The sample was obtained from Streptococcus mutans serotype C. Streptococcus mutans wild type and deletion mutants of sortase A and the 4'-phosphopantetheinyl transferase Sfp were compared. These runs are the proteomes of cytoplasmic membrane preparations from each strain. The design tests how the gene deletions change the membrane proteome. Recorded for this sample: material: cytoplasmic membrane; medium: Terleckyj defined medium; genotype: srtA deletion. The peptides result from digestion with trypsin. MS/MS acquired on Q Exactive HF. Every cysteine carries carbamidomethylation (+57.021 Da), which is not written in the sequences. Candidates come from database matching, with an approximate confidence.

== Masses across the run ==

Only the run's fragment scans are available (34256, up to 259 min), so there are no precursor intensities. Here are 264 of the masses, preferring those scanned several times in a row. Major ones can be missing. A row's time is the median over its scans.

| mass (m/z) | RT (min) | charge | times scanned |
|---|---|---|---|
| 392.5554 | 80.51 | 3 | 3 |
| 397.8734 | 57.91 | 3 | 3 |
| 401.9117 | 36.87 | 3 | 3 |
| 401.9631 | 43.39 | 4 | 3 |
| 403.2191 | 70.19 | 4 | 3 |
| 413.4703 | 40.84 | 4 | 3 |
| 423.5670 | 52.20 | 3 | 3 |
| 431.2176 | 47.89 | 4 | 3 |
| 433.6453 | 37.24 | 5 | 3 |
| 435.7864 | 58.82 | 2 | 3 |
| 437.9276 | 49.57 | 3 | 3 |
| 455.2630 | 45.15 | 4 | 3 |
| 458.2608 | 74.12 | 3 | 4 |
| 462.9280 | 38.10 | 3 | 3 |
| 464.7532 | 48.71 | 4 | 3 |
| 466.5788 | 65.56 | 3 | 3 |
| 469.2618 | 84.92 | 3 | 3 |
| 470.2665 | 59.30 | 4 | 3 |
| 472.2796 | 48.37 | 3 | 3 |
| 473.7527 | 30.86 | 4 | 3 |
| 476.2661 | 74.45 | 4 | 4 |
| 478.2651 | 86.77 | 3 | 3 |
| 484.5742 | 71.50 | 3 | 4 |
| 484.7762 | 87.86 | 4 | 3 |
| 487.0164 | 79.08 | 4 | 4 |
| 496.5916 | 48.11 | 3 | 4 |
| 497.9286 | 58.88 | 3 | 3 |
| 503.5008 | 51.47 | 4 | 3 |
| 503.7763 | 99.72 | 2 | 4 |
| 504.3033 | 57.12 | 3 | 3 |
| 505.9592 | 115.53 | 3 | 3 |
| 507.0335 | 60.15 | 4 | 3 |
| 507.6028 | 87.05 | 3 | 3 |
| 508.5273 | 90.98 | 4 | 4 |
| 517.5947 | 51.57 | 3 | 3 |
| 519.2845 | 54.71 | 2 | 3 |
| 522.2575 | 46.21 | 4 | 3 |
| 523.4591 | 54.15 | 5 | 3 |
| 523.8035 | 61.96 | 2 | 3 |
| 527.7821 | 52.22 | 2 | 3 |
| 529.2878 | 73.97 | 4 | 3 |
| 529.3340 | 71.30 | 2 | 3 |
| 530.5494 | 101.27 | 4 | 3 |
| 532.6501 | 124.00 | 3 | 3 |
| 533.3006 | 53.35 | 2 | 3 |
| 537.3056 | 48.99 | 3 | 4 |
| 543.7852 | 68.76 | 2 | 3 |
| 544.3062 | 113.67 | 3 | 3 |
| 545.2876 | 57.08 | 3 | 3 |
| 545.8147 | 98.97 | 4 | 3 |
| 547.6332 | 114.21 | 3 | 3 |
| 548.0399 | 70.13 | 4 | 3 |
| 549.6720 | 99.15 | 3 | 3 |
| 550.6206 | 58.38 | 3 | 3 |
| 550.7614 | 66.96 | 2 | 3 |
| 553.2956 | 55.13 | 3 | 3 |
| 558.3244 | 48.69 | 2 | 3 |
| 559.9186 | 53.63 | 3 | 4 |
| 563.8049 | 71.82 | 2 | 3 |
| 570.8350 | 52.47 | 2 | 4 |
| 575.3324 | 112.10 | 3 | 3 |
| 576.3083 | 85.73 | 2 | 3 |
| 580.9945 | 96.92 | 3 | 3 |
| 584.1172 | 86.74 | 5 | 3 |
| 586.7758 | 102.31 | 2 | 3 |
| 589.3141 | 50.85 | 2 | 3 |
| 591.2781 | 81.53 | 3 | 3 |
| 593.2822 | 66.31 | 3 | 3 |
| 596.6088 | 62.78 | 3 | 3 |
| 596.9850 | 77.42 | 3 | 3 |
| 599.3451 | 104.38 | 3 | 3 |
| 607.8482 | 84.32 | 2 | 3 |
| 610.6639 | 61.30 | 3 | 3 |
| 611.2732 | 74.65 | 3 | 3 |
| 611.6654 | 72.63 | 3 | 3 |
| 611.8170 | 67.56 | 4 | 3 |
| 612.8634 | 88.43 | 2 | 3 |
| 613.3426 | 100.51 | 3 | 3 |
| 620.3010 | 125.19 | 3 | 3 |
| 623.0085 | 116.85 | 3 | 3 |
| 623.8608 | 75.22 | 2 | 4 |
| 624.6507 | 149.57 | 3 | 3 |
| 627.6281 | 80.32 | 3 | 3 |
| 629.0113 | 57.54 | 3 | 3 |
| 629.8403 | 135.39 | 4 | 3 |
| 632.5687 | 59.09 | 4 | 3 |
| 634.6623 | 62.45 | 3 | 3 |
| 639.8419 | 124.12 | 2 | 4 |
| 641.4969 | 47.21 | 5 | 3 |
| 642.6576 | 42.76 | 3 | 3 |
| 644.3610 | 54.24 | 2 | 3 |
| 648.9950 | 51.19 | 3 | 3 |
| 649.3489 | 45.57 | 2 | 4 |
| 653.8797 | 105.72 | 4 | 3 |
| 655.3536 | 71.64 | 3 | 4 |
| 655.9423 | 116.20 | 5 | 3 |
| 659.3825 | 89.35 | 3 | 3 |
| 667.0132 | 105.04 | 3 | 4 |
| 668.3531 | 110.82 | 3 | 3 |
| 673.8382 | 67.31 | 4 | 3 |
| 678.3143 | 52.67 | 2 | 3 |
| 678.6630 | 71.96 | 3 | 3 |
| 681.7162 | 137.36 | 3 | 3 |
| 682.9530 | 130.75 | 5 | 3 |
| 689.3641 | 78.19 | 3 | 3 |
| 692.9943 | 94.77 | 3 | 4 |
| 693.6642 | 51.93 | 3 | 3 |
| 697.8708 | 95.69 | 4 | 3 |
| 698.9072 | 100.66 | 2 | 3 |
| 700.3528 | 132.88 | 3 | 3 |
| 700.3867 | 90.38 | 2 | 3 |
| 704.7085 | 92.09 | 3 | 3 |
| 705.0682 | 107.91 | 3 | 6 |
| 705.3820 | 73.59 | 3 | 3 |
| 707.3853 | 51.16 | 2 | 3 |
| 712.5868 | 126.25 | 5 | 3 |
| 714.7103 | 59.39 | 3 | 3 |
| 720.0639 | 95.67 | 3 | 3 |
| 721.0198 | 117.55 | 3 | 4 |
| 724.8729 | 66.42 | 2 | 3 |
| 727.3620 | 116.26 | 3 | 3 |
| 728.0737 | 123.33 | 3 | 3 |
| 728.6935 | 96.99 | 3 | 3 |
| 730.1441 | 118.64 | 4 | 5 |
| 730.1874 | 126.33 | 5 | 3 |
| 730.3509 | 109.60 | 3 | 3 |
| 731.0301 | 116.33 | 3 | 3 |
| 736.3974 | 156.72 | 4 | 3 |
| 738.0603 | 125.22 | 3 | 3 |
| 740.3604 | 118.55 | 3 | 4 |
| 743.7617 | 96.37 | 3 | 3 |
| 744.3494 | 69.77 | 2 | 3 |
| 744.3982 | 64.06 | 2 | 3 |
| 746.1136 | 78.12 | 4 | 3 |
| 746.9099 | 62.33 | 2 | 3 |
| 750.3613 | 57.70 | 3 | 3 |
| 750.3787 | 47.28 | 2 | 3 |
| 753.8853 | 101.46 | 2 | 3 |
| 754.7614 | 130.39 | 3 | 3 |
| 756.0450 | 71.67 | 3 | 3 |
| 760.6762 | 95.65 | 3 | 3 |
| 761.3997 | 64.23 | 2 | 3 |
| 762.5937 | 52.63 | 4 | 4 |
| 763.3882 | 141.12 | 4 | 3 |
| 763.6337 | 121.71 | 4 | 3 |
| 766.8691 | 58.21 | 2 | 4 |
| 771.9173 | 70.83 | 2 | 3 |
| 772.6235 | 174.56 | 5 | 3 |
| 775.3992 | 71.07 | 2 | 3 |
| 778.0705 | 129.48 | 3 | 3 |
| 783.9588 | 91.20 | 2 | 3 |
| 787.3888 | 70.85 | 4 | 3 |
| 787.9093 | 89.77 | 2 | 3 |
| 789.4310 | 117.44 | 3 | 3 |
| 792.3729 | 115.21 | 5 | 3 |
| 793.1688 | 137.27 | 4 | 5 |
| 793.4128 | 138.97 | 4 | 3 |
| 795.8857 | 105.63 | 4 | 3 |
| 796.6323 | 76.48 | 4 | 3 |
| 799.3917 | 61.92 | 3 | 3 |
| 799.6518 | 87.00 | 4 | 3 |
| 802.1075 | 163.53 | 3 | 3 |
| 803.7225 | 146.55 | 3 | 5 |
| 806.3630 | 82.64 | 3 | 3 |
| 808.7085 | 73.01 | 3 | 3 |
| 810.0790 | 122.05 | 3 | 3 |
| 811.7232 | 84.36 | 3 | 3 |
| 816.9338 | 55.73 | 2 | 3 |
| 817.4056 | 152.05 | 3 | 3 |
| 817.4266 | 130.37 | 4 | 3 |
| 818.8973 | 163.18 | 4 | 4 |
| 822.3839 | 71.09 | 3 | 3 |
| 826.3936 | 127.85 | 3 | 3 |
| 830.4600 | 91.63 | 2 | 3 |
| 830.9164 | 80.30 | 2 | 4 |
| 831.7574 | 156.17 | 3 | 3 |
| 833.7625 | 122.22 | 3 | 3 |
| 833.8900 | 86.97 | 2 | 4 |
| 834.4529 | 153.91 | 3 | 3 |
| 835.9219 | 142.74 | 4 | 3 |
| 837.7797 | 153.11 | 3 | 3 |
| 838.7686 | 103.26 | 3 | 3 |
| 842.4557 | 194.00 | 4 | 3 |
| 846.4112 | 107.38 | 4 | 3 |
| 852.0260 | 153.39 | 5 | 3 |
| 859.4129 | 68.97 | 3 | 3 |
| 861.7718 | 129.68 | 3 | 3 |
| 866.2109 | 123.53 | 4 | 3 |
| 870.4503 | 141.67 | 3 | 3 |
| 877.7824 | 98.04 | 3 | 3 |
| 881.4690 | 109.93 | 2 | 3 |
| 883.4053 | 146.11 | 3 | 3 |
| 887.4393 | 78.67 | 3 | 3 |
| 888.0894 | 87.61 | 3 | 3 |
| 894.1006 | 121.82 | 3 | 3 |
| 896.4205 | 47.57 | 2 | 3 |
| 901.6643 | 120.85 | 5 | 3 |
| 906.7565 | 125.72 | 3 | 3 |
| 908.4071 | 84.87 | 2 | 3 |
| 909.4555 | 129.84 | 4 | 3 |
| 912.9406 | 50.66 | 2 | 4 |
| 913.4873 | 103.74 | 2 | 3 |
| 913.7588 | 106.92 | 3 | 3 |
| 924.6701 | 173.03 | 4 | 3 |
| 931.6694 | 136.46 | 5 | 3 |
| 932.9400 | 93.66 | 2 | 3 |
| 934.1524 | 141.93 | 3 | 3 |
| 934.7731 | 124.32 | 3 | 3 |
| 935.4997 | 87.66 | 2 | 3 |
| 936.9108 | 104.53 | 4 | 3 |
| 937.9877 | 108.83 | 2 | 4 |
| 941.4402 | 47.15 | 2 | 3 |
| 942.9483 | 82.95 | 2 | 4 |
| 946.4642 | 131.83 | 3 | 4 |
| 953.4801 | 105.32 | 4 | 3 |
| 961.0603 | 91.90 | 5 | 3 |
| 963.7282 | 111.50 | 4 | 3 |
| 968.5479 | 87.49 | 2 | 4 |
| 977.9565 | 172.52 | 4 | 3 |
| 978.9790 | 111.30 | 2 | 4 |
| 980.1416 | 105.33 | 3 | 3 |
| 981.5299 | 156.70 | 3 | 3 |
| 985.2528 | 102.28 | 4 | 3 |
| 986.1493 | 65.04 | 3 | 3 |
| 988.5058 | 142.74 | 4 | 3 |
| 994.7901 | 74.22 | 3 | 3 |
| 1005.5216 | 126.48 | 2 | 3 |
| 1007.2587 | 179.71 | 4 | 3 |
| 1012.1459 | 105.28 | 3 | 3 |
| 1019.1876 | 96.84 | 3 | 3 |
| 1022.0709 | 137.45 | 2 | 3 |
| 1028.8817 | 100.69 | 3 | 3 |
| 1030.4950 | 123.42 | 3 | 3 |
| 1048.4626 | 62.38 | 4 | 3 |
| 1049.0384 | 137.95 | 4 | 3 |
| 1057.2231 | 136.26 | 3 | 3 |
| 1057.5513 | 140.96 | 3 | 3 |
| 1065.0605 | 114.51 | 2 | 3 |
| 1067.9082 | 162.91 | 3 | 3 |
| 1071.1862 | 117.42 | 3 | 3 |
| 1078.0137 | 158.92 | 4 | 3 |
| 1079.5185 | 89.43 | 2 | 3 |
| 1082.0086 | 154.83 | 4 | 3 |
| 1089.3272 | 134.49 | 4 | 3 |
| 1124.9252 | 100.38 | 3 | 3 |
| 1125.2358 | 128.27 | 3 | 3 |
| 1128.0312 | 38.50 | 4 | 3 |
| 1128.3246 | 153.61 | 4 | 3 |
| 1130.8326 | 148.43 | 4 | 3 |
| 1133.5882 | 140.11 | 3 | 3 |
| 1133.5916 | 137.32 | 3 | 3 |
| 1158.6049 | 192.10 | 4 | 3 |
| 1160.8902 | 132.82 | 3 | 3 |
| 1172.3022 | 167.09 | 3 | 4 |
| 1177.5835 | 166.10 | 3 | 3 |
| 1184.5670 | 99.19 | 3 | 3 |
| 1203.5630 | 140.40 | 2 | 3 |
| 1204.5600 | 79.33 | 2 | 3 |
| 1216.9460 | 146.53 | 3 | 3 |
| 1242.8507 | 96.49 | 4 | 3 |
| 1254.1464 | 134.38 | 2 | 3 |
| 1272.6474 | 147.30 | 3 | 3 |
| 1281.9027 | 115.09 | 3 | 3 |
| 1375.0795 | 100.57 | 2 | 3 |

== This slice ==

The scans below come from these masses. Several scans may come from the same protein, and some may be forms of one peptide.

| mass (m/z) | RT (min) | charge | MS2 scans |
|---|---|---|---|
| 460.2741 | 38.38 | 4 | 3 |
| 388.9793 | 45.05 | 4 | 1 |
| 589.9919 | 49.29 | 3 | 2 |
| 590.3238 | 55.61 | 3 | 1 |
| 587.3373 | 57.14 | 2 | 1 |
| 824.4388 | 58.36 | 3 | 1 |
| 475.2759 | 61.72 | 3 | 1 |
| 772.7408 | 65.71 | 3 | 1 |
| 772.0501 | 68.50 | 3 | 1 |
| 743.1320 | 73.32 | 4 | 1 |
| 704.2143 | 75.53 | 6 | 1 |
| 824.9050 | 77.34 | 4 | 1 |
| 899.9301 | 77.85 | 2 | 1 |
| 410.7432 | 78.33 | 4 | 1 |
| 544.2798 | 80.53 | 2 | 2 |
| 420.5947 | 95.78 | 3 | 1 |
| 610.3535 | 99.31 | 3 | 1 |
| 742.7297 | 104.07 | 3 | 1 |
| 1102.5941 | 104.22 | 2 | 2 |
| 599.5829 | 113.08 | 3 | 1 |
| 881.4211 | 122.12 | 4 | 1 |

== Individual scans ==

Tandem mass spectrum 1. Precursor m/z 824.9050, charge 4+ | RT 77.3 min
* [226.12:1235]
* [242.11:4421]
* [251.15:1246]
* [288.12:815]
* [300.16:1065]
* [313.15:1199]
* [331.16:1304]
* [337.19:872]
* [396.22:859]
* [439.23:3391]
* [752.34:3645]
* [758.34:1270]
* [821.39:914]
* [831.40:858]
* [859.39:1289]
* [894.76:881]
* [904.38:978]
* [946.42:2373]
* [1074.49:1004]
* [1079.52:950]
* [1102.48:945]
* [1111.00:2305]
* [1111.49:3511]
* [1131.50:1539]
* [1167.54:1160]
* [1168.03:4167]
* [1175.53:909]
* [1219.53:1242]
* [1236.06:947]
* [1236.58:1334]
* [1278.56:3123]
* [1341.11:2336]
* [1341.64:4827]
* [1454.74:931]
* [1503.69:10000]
Peaks accounted for: 1503.69 [y13], 242.11 [b3-H2O], 752.34 [y13 2+], 439.23 [y3], 1278.56 [y11], 946.42 [y8], 1111.00 [y19 2+], 1131.50 [y10], 331.16 [b4], 859.39 [y7], 758.34 [y6], 251.15 [IH internal], 226.12 [PQ internal], 313.15 [b4-H2O], 1167.54 [y20 2+], 1074.49 [y9], 1236.06 [y21 2+], 1102.48 [y19-NH3 2+]
Possible identities:
  TTGALTAPIHLSTTYQHPQFGQSTGFDYTR (90%)
Source protein: Cystathionine gamma-synthase (IGS65_000390, A0AAX1K2J4)

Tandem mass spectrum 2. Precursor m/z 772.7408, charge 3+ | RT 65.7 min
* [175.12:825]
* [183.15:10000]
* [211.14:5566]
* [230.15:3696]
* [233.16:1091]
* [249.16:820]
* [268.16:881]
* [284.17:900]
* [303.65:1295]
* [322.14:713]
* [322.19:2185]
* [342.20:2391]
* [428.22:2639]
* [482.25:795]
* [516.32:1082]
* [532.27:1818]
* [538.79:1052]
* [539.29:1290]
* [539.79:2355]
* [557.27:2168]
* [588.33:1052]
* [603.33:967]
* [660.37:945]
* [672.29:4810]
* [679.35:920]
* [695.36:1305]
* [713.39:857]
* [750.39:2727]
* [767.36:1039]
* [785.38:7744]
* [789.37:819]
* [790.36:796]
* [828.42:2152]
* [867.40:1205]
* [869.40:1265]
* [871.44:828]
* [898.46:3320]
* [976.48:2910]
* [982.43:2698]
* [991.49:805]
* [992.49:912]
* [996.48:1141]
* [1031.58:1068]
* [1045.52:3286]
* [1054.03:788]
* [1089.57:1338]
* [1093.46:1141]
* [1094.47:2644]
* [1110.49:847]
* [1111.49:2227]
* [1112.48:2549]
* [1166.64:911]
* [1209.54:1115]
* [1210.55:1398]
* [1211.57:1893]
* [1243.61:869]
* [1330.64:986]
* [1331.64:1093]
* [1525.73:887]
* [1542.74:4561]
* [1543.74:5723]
Peaks accounted for: 183.15 [a2], 785.38 [y7], 1543.74 [y14 iso1], 211.14 [b2], 672.29 [y6], 1542.74 [y14], 230.15 [TK internal], 898.46 [y8], 1045.52 [y9], 428.22 [y4], 342.20 [IID internal], 557.27 [y5], 996.48 [y18 2+], 1331.64 [y12 iso1], 767.36 [y7-H2O], 1330.64 [y12], 660.37 [PIGYTK internal], 284.17 [y2], 1525.73 [y14-NH3], 268.16 [PIG internal], 871.44 [b16-NH3 2+], 322.14 [GYT internal]
Possible identities:
  LPIGYTKPDSPTFIIDESGHK picked at isotope +1 (99%)
Source protein: D-alanine--D-alanyl carrier protein ligase (dltA, Q53526)

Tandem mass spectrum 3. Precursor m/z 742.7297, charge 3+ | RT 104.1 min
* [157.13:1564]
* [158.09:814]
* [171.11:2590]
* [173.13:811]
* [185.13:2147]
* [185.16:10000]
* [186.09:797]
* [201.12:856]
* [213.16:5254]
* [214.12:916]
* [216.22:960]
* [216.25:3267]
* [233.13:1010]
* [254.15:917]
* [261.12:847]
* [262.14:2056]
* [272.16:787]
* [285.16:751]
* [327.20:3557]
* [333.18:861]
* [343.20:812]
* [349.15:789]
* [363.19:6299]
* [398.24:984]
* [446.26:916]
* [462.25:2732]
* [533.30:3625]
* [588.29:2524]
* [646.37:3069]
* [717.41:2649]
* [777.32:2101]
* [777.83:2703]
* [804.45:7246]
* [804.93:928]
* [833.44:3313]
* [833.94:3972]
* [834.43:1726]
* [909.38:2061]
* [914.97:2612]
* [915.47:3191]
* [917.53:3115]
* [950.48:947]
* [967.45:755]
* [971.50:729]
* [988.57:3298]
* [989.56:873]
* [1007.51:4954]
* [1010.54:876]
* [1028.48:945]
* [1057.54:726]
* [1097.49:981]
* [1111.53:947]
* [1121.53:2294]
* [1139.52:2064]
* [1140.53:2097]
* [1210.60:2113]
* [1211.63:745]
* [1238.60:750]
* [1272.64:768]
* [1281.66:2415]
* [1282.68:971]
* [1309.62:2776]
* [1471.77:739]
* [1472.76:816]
Peaks accounted for: 185.16 [a2], 804.45 [y8], 363.19 [y3], 213.16 [b2], 1007.51 [y20 2+], 833.94 [y17 2+ iso1], 533.30 [y5], 327.20 [b3], 833.44 [y17 2+], 988.57 [y10], 915.47 [y18 2+ iso1], 917.53 [y9], 646.37 [y6], 1309.62 [b13], 462.25 [y4], 717.41 [y7], 914.97 [y18 2+], 171.11 [VA internal], 1121.53 [b11-H2O], 185.13 [AL internal], 1210.60 [a12], 1140.53 [b11 iso1], 1139.52 [b11], 262.14 [y2], 157.13 [AL-CO internal], 398.24 [b4], 1111.53 [a11], 950.48 [y19 2+], 804.93 [y16 2+], 214.12 [VN internal], 201.12 [TV internal], 158.09 [NA-CO internal], 343.20 [ATVA internal], 173.13 [TV-CO internal], 186.09 [NA internal], 349.15 [NAY internal], 967.45 [b9], 285.16 [VNA internal], 1238.60 [b12]
Possible identities:
  IVNAYGPTEATVALSALAVTDK and a sodium ion in place of a proton (+21.982 Da), position not fixed by the fragments (90%)
Source protein: D-alanine--D-alanyl carrier protein ligase (dltA, Q53526)

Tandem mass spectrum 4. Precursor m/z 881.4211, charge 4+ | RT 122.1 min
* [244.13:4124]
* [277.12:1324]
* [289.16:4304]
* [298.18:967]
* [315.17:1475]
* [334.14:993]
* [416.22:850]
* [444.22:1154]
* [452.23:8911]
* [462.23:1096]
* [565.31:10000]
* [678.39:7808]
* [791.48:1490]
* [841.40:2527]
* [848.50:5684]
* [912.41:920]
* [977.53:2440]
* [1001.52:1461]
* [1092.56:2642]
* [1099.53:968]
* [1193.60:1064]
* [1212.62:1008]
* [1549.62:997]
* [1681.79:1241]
Peaks accounted for: 565.31 [y5], 452.23 [y4], 678.39 [y6], 848.50 [y8], 289.16 [y3], 244.13 [b3], 1092.56 [y10], 977.53 [y9], 791.48 [y7], 315.17 [b4], 277.12 [FE internal], 444.22 [b5-H2O], 462.23 [b5], 1193.60 [y11], 334.14 [FEG internal]
Possible identities:
  TAAAFFEFEGLPAYHTGDLGSM(ox)TDEGLLLYGGR (90%)
Source protein: D-alanine--D-alanyl carrier protein ligase (dltA, Q53526)

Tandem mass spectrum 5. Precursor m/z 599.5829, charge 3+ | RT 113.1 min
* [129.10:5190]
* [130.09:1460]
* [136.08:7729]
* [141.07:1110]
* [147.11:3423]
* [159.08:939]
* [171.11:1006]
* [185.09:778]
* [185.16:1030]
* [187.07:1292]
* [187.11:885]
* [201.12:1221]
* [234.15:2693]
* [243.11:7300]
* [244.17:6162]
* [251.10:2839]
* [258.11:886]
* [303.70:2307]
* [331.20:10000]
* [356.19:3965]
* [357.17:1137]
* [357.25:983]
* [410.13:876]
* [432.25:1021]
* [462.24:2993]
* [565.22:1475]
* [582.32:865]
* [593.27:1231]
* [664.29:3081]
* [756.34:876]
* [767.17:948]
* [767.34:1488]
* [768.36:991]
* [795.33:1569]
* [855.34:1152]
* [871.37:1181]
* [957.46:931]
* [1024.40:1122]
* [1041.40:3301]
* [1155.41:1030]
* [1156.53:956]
Peaks accounted for: 331.20 [y3], 136.08 [Imm-Y], 129.10 [y1-H2O], 147.11 [y1], 1041.40 [b9], 664.29 [b6], 462.24 [y4], 234.15 [y2], 795.33 [b7], 767.34 [a7], 565.22 [b5], 130.09 [y1-NH3], 187.07 [b2], 593.27 [y5], 871.37 [y7], 357.17 [DLQ internal], 159.08 [a2], 756.34 [y6], 185.09 [PS internal]
Possible identities:
  ADLQDVMMDYMMPSK, carrying a sodium ion in place of a proton (+21.982 Da) at an undetermined site (90%)
Source protein: D-alanine--D-alanyl carrier protein ligase (dltA, Q53526)

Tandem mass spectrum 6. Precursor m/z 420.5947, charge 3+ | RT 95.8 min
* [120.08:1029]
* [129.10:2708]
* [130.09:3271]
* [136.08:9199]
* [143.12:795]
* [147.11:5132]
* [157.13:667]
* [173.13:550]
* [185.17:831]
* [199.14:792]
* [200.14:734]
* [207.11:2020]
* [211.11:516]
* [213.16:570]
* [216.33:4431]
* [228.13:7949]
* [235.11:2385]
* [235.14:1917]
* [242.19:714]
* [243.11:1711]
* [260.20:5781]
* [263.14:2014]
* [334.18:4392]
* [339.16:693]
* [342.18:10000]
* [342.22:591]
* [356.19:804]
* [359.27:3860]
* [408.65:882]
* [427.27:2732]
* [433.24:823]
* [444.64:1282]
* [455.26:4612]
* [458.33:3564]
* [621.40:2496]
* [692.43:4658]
Peaks accounted for: 342.18 [b3], 136.08 [Imm-Y], 228.13 [b2], 260.20 [y2], 147.11 [y1], 692.43 [y6], 455.26 [b4], 334.18 [AYV internal], 359.27 [y3], 458.33 [y4], 130.09 [y1-NH3], 427.27 [a4], 129.10 [y1-H2O], 621.40 [y5], 235.11 [AY internal], 207.11 [AY-CO internal], 263.14 [YV internal], 235.14 [YV-CO internal], 243.11 [QN internal], 185.17 [VL-CO internal], 433.24 [AYVV internal], 356.19 [QNL internal], 199.14 [VV internal], 200.14 [a2], 242.19 [y2-H2O], 213.16 [VL internal], 211.11 [b2-NH3]
Possible identities:
  VQNLLAYVVLK (99%)
Source protein: D-alanine--D-alanyl carrier protein ligase (dltA, Q53526)

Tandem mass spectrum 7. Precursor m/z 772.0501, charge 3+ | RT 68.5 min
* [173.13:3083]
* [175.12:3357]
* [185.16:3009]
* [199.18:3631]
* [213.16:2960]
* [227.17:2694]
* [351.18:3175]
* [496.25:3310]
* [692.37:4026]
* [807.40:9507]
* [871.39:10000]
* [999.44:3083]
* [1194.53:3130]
Peaks accounted for: 871.39 [y7], 807.40 [y7-CH4SO], 692.37 [y6-CH4SO], 199.18 [a2], 175.12 [y1], 496.25 [y4], 351.18 [VNH internal], 999.44 [y8], 185.16 [LV-CO internal], 213.16 [LV internal], 227.17 [b2]
Possible identities:
  LLVNHLYQGNYQDIM(ox)TGYR (90%)
Source protein: Uncharacterized protein (Q8KZ89)

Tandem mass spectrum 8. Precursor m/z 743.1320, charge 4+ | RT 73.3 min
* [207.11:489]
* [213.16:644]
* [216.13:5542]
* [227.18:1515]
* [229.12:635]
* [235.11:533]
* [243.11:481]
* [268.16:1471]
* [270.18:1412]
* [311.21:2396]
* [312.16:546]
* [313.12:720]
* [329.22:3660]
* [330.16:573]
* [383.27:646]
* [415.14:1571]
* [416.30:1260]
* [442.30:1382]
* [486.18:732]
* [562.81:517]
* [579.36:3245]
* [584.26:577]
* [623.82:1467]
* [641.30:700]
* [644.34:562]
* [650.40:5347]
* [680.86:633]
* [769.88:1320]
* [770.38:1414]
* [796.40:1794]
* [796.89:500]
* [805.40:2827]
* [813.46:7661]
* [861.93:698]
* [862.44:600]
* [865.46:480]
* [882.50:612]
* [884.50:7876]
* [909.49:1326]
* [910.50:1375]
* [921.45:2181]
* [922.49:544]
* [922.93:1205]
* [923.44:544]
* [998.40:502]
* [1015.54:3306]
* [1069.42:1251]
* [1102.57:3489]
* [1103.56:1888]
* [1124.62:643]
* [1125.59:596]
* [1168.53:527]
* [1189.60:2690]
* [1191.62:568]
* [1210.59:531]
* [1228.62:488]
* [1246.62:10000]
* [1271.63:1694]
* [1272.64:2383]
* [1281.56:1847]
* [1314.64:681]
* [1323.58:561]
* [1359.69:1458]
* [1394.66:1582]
Peaks accounted for: 1246.62 [y11], 884.50 [y7], 813.46 [y6], 216.13 [b2], 650.40 [y5], 329.22 [b3], 1102.57 [y9], 1015.54 [y8], 579.36 [y4], 805.40 [b15 2+], 1189.60 [y10], 311.21 [b3-H2O], 796.40 [b15-H2O 2+], 415.14 [PDSD internal], 227.18 [IL internal], 623.82 [y11 2+], 1359.69 [y12], 770.38 [b14 2+ iso1], 442.30 [b4], 769.88 [b14 2+], 416.30 [y3], 922.93 [y17 2+], 486.18 [PDSDA internal], 861.93 [b16 2+], 213.16 [LV internal], 1124.62 [b10], 235.11 [AY internal], 562.81 [b10 2+], 796.89 [b15-NH3 2+], 207.11 [AY-CO internal], 1228.62 [y11-H2O], 243.11 [QN internal]
Possible identities:
  SKILVFGHQNPDSDAIGSSMAYAYLKR picked at isotope +1 (90%)
Source protein: Probable manganese-dependent inorganic pyrophosphatase (ppaC, O68579)

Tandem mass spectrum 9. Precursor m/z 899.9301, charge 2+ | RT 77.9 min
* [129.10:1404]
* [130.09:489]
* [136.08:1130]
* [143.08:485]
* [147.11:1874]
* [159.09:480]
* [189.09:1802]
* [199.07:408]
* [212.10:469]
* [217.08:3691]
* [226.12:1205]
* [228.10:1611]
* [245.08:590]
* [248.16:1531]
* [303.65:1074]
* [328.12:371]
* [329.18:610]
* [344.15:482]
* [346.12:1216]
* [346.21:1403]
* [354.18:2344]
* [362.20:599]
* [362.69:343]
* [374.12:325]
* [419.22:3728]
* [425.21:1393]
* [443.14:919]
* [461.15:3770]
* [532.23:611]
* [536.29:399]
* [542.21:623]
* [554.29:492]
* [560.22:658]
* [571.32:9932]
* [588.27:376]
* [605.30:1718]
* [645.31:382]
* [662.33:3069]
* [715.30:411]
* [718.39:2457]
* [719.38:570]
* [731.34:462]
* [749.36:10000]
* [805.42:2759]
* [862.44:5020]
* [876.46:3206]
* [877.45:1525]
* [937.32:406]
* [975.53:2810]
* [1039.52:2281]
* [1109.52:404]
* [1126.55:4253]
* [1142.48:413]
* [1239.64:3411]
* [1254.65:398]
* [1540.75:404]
Peaks accounted for: 571.32 [y5], 1126.55 [y10], 461.15 [b4], 217.08 [b2], 1239.64 [y11], 876.46 [y8], 805.42 [y7], 718.39 [y6], 354.18 [PQQ internal], 1039.52 [y9], 147.11 [y1], 189.09 [a2], 129.10 [y1-H2O], 346.21 [y3], 425.21 [PQQA internal], 346.12 [b3], 226.12 [PQ internal], 136.08 [Imm-Y], 443.14 [b4-H2O], 560.22 [b5], 542.21 [b5-H2O], 532.23 [a5], 329.18 [y3-NH3], 245.08 [ED internal], 554.29 [y5-NH3], 130.09 [y1-NH3], 344.15 [EDV internal], 199.07 [b2-H2O], 1109.52 [y10-NH3], 328.12 [b3-H2O]
Possible identities:
  SEEDVLSYASFPQQAK (99%)
Source protein: Oxaloacetate decarboxylase subunit alpha (IGS65_003125, A0AAX1K426)

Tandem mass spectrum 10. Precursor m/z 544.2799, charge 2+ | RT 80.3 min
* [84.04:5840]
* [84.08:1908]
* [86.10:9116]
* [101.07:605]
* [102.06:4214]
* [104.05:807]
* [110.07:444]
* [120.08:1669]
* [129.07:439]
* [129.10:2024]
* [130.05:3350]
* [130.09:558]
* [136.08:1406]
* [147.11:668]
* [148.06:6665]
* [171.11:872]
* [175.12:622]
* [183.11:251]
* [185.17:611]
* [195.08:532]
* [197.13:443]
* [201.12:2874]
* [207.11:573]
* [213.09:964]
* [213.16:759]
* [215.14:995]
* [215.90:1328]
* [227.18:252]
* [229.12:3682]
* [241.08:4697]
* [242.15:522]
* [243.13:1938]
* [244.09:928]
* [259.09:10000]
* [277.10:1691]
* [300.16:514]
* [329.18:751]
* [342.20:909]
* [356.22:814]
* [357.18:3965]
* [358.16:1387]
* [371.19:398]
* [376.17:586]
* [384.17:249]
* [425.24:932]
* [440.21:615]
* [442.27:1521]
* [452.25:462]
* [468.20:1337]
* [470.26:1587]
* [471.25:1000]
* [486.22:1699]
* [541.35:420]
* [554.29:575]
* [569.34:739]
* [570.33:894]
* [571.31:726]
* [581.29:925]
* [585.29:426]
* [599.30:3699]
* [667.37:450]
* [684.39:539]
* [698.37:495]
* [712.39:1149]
Peaks accounted for: 259.09 [y2-H2O], 86.10 [Imm-L/I], 148.06 [y1], 84.04 [Imm-E-H2O], 102.06 [Imm-E], 357.18 [b4], 599.30 [b6], 229.12 [DI internal], 130.05 [y1-H2O], 201.12 [DI-CO internal], 243.13 [IE internal], 277.10 [y2], 470.26 [b5], 442.27 [a5], 358.16 [y3-H2O], 712.39 [b7], 471.25 [y4-H2O], 215.14 [IE-CO internal], 244.09 [GAD internal], 581.29 [b6-H2O], 342.20 [EIV internal], 171.11 [b2], 356.22 [IEI internal], 213.16 [IV internal], 329.18 [a4], 571.31 [a6], 185.17 [IV-CO internal], 101.07 [GA-CO internal], 376.17 [y3], 684.39 [a7], 242.15 [b3], 300.16 [ADI internal], 452.25 [b5-H2O], 129.07 [GA internal]
Possible identities:
  LGADIEIVEE (99%)
Source protein: UDP-N-acetylglucosamine 1-carboxyvinyltransferase 2 (murA2, Q8DT24)

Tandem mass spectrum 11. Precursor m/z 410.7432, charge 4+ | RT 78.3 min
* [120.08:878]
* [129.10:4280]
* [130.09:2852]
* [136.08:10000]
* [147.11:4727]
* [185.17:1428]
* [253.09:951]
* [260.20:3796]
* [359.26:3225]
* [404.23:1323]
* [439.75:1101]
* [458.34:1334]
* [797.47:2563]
Compared with scan 6, this peptide measures about 380.18 Da heavier. The peaks in common include scan 6's y1, y2, y3 and y4.
Peaks accounted for: 136.08 [Imm-Y], 147.11 [y1], 129.10 [y1-H2O], 260.20 [y2], 359.26 [y3], 130.09 [y1-NH3], 458.34 [y4], 253.09 [b2]
Possible identities:
  DHKVQNLLAYVVLK (90%)
Source protein: D-alanine--D-alanyl carrier protein ligase (dltA, Q53526)

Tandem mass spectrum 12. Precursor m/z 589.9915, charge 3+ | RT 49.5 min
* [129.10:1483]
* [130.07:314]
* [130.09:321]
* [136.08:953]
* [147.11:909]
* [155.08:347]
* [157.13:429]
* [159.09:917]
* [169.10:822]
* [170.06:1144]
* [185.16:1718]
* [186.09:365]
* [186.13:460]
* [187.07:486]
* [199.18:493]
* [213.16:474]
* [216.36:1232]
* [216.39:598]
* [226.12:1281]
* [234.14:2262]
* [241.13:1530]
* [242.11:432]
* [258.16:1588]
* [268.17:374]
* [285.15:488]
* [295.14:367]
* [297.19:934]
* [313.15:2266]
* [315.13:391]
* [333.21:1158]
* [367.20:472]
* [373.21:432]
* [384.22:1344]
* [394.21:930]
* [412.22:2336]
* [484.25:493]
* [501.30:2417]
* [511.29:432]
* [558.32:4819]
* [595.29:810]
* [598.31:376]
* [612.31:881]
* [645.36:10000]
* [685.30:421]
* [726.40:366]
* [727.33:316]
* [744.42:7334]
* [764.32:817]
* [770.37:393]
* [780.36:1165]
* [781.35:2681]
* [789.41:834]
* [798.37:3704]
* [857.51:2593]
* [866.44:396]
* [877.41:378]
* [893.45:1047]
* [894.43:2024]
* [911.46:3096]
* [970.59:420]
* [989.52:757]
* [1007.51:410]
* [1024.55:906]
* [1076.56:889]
Peaks accounted for: 645.36 [y7], 744.42 [y8], 558.32 [y6], 798.37 [b8], 911.46 [b9], 781.35 [b8-NH3], 857.51 [y9], 501.30 [y5], 313.15 [SGPA internal], 234.14 [y2], 894.43 [b9-NH3], 185.16 [IV-CO internal], 129.10 [y1-H2O], 226.12 [GPA internal], 780.36 [b8-H2O], 333.21 [y3], 893.45 [b9-H2O], 147.11 [y1], 1024.55 [b10], 612.31 [b6], 169.10 [PA internal], 595.29 [b6-NH3], 484.25 [b5], 187.07 [GE internal], 213.16 [IV internal], 242.11 [SGP internal], 157.13 [a2], 970.59 [y10], 1007.51 [b10-NH3], 315.13 [QGE internal], 268.17 [PAV internal], 726.40 [y15-H2O 2+], 186.09 [AN internal], 155.08 [GP internal], 130.09 [y1-NH3]
Possible identities:
  LANGQQGEIIVSGPAVSK (99%)
Source protein: D-alanine--D-alanyl carrier protein ligase (dltA, Q53526)

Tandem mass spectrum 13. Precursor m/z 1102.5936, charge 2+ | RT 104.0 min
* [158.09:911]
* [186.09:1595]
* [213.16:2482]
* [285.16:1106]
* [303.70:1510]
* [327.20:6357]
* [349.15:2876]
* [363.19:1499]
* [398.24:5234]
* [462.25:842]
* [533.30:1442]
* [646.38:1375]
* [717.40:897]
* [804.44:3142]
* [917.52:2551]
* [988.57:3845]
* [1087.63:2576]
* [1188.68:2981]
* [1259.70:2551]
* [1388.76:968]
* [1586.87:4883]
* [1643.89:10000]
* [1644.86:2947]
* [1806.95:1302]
Compared with scan 3, the neutral mass is about 21.99 Da lighter. The peaks in common include scan 3's y3, y4, y5, y6, y7, y8, y9 and y10.
Peaks accounted for: 1643.89 [y17], 327.20 [b3], 398.24 [b4], 1586.87 [y16], 988.57 [y10], 804.44 [y8], 1188.68 [y12], 349.15 [NAY internal], 1087.63 [y11], 917.52 [y9], 1259.70 [y13], 213.16 [b2], 186.09 [NA internal], 363.19 [y3], 533.30 [y5], 646.38 [y6], 1806.95 [y18], 285.16 [VNA internal], 1388.76 [y14], 158.09 [NA-CO internal], 717.40 [y7], 462.25 [y4]
Possible identities:
  IVNAYGPTEATVALSALAVTDK (99%)
Source protein: D-alanine--D-alanyl carrier protein ligase (dltA, Q53526)

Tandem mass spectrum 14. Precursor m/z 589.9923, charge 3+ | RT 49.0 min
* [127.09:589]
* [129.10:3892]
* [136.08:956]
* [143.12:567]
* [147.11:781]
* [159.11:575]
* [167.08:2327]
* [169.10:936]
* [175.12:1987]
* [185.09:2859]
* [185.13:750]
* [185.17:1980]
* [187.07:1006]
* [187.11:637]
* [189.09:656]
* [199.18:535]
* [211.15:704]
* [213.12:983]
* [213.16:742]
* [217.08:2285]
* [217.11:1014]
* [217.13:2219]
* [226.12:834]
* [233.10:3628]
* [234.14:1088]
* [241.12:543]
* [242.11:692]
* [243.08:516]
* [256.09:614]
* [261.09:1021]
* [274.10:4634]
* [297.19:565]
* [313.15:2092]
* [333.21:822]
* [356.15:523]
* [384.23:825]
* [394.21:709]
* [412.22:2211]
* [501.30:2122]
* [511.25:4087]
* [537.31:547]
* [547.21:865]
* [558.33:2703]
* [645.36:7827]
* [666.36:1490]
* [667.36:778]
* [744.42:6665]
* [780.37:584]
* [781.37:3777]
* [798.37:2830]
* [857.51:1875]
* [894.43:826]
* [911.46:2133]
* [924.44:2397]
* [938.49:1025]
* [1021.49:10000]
Same precursor as scan 12. Recurring here: scan 12's y1, y2, y3, y5, y6, y7, y8 and y9.
Peaks accounted for: 645.36 [y7], 744.42 [y8], 129.10 [y1-H2O], 798.37 [b8], 558.33 [y6], 911.46 [b9], 501.30 [y5], 313.15 [SGPA internal], 857.51 [y9], 234.14 [y2], 226.12 [GPA internal], 894.43 [b9-NH3], 333.21 [y3], 147.11 [y1], 185.13 [b2], 242.11 [SGP internal], 780.37 [b8-H2O]
Possible identities:
  LANGQQGEIIVSGPAVSK (99%)
Source protein: D-alanine--D-alanyl carrier protein ligase (dltA, Q53526)

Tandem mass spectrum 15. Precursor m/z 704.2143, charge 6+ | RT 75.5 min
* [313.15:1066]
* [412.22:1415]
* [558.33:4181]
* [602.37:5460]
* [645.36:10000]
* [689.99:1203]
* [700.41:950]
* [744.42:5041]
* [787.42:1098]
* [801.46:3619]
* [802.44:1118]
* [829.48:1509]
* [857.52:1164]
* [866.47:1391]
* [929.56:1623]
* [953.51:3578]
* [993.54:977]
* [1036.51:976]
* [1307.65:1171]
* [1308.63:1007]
Relative to scan 14, this peptide measures about 2452.29 Da heavier. Shared peaks include scan 14's y6, y7, y8 and y9.
Peaks accounted for: 645.36 [y7], 744.42 [y8], 558.33 [y6], 801.46 [b7], 929.56 [b8], 857.52 [y9], 787.42 [b14 2+], 700.41 [b6]
Possible identities:
  RLPIGYTKPDSPTFIIDESGHKLANGQQGEIIVSGPAVSK (60%)
Source protein: D-alanine--D-alanyl carrier protein ligase (dltA, Q53526), if the peptide is right

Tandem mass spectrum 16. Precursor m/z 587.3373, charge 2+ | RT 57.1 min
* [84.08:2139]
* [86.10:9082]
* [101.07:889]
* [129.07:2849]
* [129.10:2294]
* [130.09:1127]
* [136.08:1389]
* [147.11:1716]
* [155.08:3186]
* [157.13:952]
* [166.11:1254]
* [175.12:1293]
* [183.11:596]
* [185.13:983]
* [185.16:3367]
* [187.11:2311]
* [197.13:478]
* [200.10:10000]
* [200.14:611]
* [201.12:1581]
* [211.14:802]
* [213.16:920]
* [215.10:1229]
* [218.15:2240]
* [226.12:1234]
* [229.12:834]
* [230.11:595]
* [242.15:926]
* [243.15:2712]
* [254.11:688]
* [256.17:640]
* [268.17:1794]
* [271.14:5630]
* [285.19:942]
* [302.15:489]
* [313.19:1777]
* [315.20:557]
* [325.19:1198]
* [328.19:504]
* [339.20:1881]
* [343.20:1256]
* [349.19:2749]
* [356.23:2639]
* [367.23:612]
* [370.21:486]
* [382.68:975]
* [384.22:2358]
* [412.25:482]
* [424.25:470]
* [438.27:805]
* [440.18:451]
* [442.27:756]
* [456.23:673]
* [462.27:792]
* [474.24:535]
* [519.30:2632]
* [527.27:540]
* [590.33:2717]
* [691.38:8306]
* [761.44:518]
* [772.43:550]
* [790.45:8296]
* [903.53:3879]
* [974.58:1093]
Peaks accounted for: 200.10 [b3], 86.10 [Imm-L/I], 691.38 [y7], 790.45 [y8], 271.14 [b4], 903.53 [y9], 185.16 [LV-CO internal], 129.07 [b2], 349.19 [y3], 590.33 [y6], 243.15 [a4], 356.23 [a5], 519.30 [y5], 384.22 [b5], 129.10 [y1-H2O], 218.15 [y2], 84.08 [Imm-K-NH3], 313.19 [GAAL internal], 147.11 [y1], 201.12 [y2-NH3], 343.20 [TAGL internal], 130.09 [y1-NH3], 974.58 [y10], 185.13 [AL internal], 157.13 [AL-CO internal], 242.15 [AGL internal], 213.16 [LV internal], 101.07 [a2], 462.27 [y4], 256.17 [AAL internal], 200.14 [y2-H2O], 230.11 [TAG internal], 772.43 [y8-H2O], 302.15 [GLM internal]
Possible identities:
  AGAALVTAGLMAK (99%)
Source protein: UDP-N-acetylglucosamine 1-carboxyvinyltransferase 2 (murA2, Q8DT24)

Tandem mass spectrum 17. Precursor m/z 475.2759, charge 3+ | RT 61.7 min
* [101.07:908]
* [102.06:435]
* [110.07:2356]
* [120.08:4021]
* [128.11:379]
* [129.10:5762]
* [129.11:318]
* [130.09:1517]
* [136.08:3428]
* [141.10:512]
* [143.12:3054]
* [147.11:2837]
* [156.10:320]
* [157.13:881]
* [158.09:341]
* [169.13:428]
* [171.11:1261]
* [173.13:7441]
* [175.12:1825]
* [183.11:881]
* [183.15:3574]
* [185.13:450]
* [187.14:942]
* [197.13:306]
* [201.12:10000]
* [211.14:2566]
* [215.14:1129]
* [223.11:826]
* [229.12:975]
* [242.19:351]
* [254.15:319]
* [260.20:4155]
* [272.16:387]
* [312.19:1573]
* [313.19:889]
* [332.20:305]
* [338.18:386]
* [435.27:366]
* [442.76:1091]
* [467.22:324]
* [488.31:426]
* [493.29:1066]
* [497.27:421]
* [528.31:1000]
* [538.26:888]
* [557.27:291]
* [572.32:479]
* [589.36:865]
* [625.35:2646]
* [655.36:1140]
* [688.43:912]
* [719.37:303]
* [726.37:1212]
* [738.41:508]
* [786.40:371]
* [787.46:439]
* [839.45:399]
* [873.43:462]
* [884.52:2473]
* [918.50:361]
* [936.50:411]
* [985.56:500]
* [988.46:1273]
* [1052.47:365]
Peaks accounted for: 201.12 [a2], 129.10 [y1-H2O], 260.20 [y2], 147.11 [y1], 884.52 [y8], 312.19 [PLT internal], 130.09 [y1-NH3], 442.76 [y8 2+], 493.29 [y9 2+], 229.12 [b2], 985.56 [y9], 787.46 [y7], 488.31 [y4], 936.50 [b9], 918.50 [b9-H2O], 242.19 [y2-H2O]
Possible identities:
  DLPLTPNGKIDIK (99%)
Source protein: D-alanine--D-alanyl carrier protein ligase (dltA, Q53526)

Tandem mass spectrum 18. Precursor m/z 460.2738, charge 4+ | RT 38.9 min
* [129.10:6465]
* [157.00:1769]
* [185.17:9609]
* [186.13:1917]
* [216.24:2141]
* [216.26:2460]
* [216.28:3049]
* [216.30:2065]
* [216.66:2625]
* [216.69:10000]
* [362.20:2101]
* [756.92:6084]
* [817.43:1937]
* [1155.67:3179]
Peaks accounted for: 185.17 [a2], 129.10 [y1-H2O], 756.92 [y16 2+], 1155.67 [y12], 362.20 [y4], 817.43 [y9]
Possible identities:
  IVIN(deam)GGKPLKGEVAVSGAK (60%)
Source protein: UDP-N-acetylglucosamine 1-carboxyvinyltransferase 2 (murA2, Q8DT24), if the peptide is right

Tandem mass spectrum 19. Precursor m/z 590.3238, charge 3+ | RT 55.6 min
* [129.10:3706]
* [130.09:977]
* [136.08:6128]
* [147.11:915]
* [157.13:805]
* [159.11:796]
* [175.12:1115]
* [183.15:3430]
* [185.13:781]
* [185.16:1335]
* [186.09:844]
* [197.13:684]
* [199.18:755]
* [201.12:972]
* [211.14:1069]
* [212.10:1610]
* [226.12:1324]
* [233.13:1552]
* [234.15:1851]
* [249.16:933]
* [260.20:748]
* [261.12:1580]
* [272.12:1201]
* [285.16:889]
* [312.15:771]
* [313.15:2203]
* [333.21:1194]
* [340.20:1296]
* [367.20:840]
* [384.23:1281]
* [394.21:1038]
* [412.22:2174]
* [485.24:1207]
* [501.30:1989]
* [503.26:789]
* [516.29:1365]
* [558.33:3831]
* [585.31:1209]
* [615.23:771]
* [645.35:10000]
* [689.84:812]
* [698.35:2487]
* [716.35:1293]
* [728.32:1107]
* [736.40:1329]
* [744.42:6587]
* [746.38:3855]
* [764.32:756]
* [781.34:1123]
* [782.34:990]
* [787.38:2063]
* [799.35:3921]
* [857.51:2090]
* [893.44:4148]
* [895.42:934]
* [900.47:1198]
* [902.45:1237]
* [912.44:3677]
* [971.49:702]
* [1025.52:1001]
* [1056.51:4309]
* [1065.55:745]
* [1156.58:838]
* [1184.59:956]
Against scan 14, this peptide measures about 0.99 Da heavier. Recurring here: that scan's y1, y2, y3, y5, y6, y7, y8 and y9. Moved by the same mass: that scan's b8 to 799.35, b9 to 912.44.
Peaks accounted for: 645.35 [y7], 744.42 [y8], 799.35 [b8], 558.33 [y6], 129.10 [y1-H2O], 912.44 [b9], 313.15 [SGPA internal], 857.51 [y9], 501.30 [y5], 234.15 [y2], 226.12 [GPA internal], 485.24 [b5], 333.21 [y3], 781.34 [b8-H2O], 1025.52 [b10], 782.34 [b8-NH3], 130.09 [y1-NH3], 895.42 [b9-NH3], 147.11 [y1], 157.13 [a2], 185.13 [b2]
Possible identities:
  LAN(deam)GQQGEIIVSGPAVSK (85%)
  LANGQ(deam)QGEIIVSGPAVSK (10%)
Localization is not certain.
Source protein: D-alanine--D-alanyl carrier protein ligase (dltA, Q53526)

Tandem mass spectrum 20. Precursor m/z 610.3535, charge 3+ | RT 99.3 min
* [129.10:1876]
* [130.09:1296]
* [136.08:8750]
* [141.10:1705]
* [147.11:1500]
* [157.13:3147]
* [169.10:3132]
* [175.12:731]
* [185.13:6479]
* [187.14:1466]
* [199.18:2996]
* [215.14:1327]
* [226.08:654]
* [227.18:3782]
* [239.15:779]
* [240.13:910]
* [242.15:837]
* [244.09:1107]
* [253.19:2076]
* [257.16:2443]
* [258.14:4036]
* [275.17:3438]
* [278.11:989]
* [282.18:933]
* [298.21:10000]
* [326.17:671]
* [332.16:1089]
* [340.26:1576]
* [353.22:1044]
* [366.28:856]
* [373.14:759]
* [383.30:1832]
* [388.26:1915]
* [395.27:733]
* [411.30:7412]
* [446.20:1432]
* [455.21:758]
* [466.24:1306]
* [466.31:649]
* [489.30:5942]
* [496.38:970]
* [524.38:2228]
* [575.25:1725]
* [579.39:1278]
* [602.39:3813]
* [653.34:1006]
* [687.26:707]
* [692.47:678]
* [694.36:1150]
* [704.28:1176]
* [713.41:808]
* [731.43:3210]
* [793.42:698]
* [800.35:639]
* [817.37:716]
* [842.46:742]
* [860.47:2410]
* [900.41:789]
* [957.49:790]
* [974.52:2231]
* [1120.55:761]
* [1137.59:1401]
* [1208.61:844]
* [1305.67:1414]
Peaks accounted for: 298.21 [b3], 136.08 [Imm-Y], 411.30 [b4], 185.13 [b2], 489.30 [y4], 258.14 [y2-NH3], 602.39 [y5], 227.18 [IL internal], 275.17 [y2], 731.43 [y6], 157.13 [a2], 169.10 [PA internal], 199.18 [IL-CO internal], 257.16 [y2-H2O], 860.47 [y7], 974.52 [y8], 524.38 [b5], 388.26 [y3], 129.10 [y1-H2O], 383.30 [a4], 575.25 [PAYNE internal], 141.10 [PA-CO internal], 340.26 [ILL internal], 147.11 [y1], 187.14 [IT-CO internal], 446.20 [PAYN internal], 1305.67 [y11], 1137.59 [y9], 215.14 [IT internal], 130.09 [y1-NH3], 704.28 [PAYNEE internal], 244.09 [NE internal], 332.16 [PAY internal], 653.34 [y11 2+], 278.11 [YN internal], 496.38 [a5], 282.18 [LPA internal], 1208.61 [y10], 242.15 [IQ internal], 713.41 [y6-H2O], 957.49 [y8-NH3], 1120.55 [y9-NH3], 373.14 [NEE internal], 842.46 [y7-H2O], 395.27 [LLPA internal], 692.47 [b7], 226.08 [NE-H2O internal]
Possible identities:
  IAILLPAYNEEITIQK (99%)
Source protein: Uncharacterized protein (Q8KZ89)

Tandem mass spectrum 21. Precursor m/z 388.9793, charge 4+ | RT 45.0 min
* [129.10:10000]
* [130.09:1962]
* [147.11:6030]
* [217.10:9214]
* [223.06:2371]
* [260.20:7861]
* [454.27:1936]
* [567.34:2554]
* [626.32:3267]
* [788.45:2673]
Peaks accounted for: 129.10 [y1-H2O], 260.20 [y2], 147.11 [y1], 626.32 [PN(deam)GKID internal], 788.45 [y7], 567.34 [b5], 130.09 [y1-NH3], 454.27 [b4]
Possible identities:
  KDLPLTPN(deam)GKIDIK (85%)
Source protein: D-alanine--D-alanyl carrier protein ligase (dltA, Q53526)

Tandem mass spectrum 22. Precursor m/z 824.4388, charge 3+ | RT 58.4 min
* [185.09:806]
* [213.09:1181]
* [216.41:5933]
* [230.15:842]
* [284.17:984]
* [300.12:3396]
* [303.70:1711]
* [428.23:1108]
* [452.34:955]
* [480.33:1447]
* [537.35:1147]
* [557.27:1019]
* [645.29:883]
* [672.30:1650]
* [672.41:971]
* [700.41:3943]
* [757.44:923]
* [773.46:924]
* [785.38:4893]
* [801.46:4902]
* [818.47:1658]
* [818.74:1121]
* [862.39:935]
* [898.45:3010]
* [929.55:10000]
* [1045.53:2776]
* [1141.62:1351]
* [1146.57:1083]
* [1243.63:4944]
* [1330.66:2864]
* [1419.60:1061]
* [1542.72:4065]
Peaks accounted for: 929.55 [b8], 1243.63 [y11], 801.46 [b7], 785.38 [y7], 1542.72 [y14], 700.41 [b6], 300.12 [PDS internal], 898.45 [y8], 1330.66 [y12], 1045.53 [y9], 672.30 [y6], 480.33 [b4], 1141.62 [b10], 213.09 [PD internal], 537.35 [b5], 818.74 [prec-NH3 3+], 428.23 [y4], 1146.57 [y10], 557.27 [y5], 284.17 [y2], 672.41 [a6], 452.34 [a4], 773.46 [a7], 645.29 [PDSPTF internal], 230.15 [TK internal]
Possible identities:
  RLPIGYTKPDSPTFIIDESGHK (99%)
Source protein: D-alanine--D-alanyl carrier protein ligase (dltA, Q53526)

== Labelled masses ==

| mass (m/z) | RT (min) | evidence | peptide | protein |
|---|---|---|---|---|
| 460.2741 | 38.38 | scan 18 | IVIN(deam)GGKPLKGEVAVSGAK (uncertain) | murA2, if the peptide is right |
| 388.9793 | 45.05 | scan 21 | KDLPLTPN(deam)GKIDIK | dltA |
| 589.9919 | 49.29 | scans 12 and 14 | LANGQQGEIIVSGPAVSK | dltA |
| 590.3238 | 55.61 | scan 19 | LAN(deam)GQQGEIIVSGPAVSK (site uncertain) | dltA |
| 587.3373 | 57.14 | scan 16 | AGAALVTAGLMAK | murA2 |
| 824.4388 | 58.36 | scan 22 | RLPIGYTKPDSPTFIIDESGHK | dltA |
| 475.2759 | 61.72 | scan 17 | DLPLTPNGKIDIK | dltA |
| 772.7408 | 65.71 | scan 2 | LPIGYTKPDSPTFIIDESGHK picked at isotope +1 | dltA |
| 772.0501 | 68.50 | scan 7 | LLVNHLYQGNYQDIM(ox)TGYR | Uncharacterized protein (Q8KZ89) |
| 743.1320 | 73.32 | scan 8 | SKILVFGHQNPDSDAIGSSMAYAYLKR picked at isotope +1 | ppaC |
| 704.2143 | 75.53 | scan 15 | RLPIGYTKPDSPTFIIDESGHKLANGQQGEIIVSGPAVSK (uncertain) | dltA, if the peptide is right |
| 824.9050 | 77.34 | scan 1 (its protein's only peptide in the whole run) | TTGALTAPIHLSTTYQHPQFGQSTGFDYTR | Cystathionine gamma-synthase (A0AAX1K2J4) (rests on one peptide) |
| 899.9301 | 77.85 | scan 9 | SEEDVLSYASFPQQAK | Oxaloacetate decarboxylase subunit alpha (A0AAX1K426) |
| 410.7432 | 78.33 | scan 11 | DHKVQNLLAYVVLK | dltA |
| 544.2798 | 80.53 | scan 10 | LGADIEIVEE | murA2 |
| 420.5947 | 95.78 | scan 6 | VQNLLAYVVLK | dltA |
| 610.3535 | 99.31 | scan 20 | IAILLPAYNEEITIQK | Uncharacterized protein (Q8KZ89) |
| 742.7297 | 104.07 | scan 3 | IVNAYGPTEATVALSALAVTDK, carrying a sodium ion in place of a proton (+21.982 Da) at an undetermined site | dltA |
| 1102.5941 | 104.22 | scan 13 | IVNAYGPTEATVALSALAVTDK | dltA |
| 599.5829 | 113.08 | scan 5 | ADLQDVMMDYMMPSK with a sodium ion in place of a proton (+21.982 Da); the site is not settled | dltA |
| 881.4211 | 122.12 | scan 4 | TAAAFFEFEGLPAYHTGDLGSM(ox)TDEGLLLYGGR | dltA |

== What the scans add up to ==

- Scans 2, 3, 4, 5, 6, 11, 12, 13, 14, 17, 19, 21 and 22: 10 peptides of D-alanine--D-alanyl carrier protein ligase (dltA, Q53526). These scans cover residues 296-317, 324-363, 372-404, 443-456, 475-489 and 494-507 of its 516 residues. Scan 15 may belong here too.
- Scans 7 and 20: 2 peptides of Uncharacterized protein (Q8KZ89). These scans cover residues 5-20 and 137-155 of its 312 residues.
- Scans 10 and 16: 2 peptides of UDP-N-acetylglucosamine 1-carboxyvinyltransferase 2 (murA2, Q8DT24). These scans cover residues 373-385 and 410-419 of its 419 residues. Scan 18 may belong here too.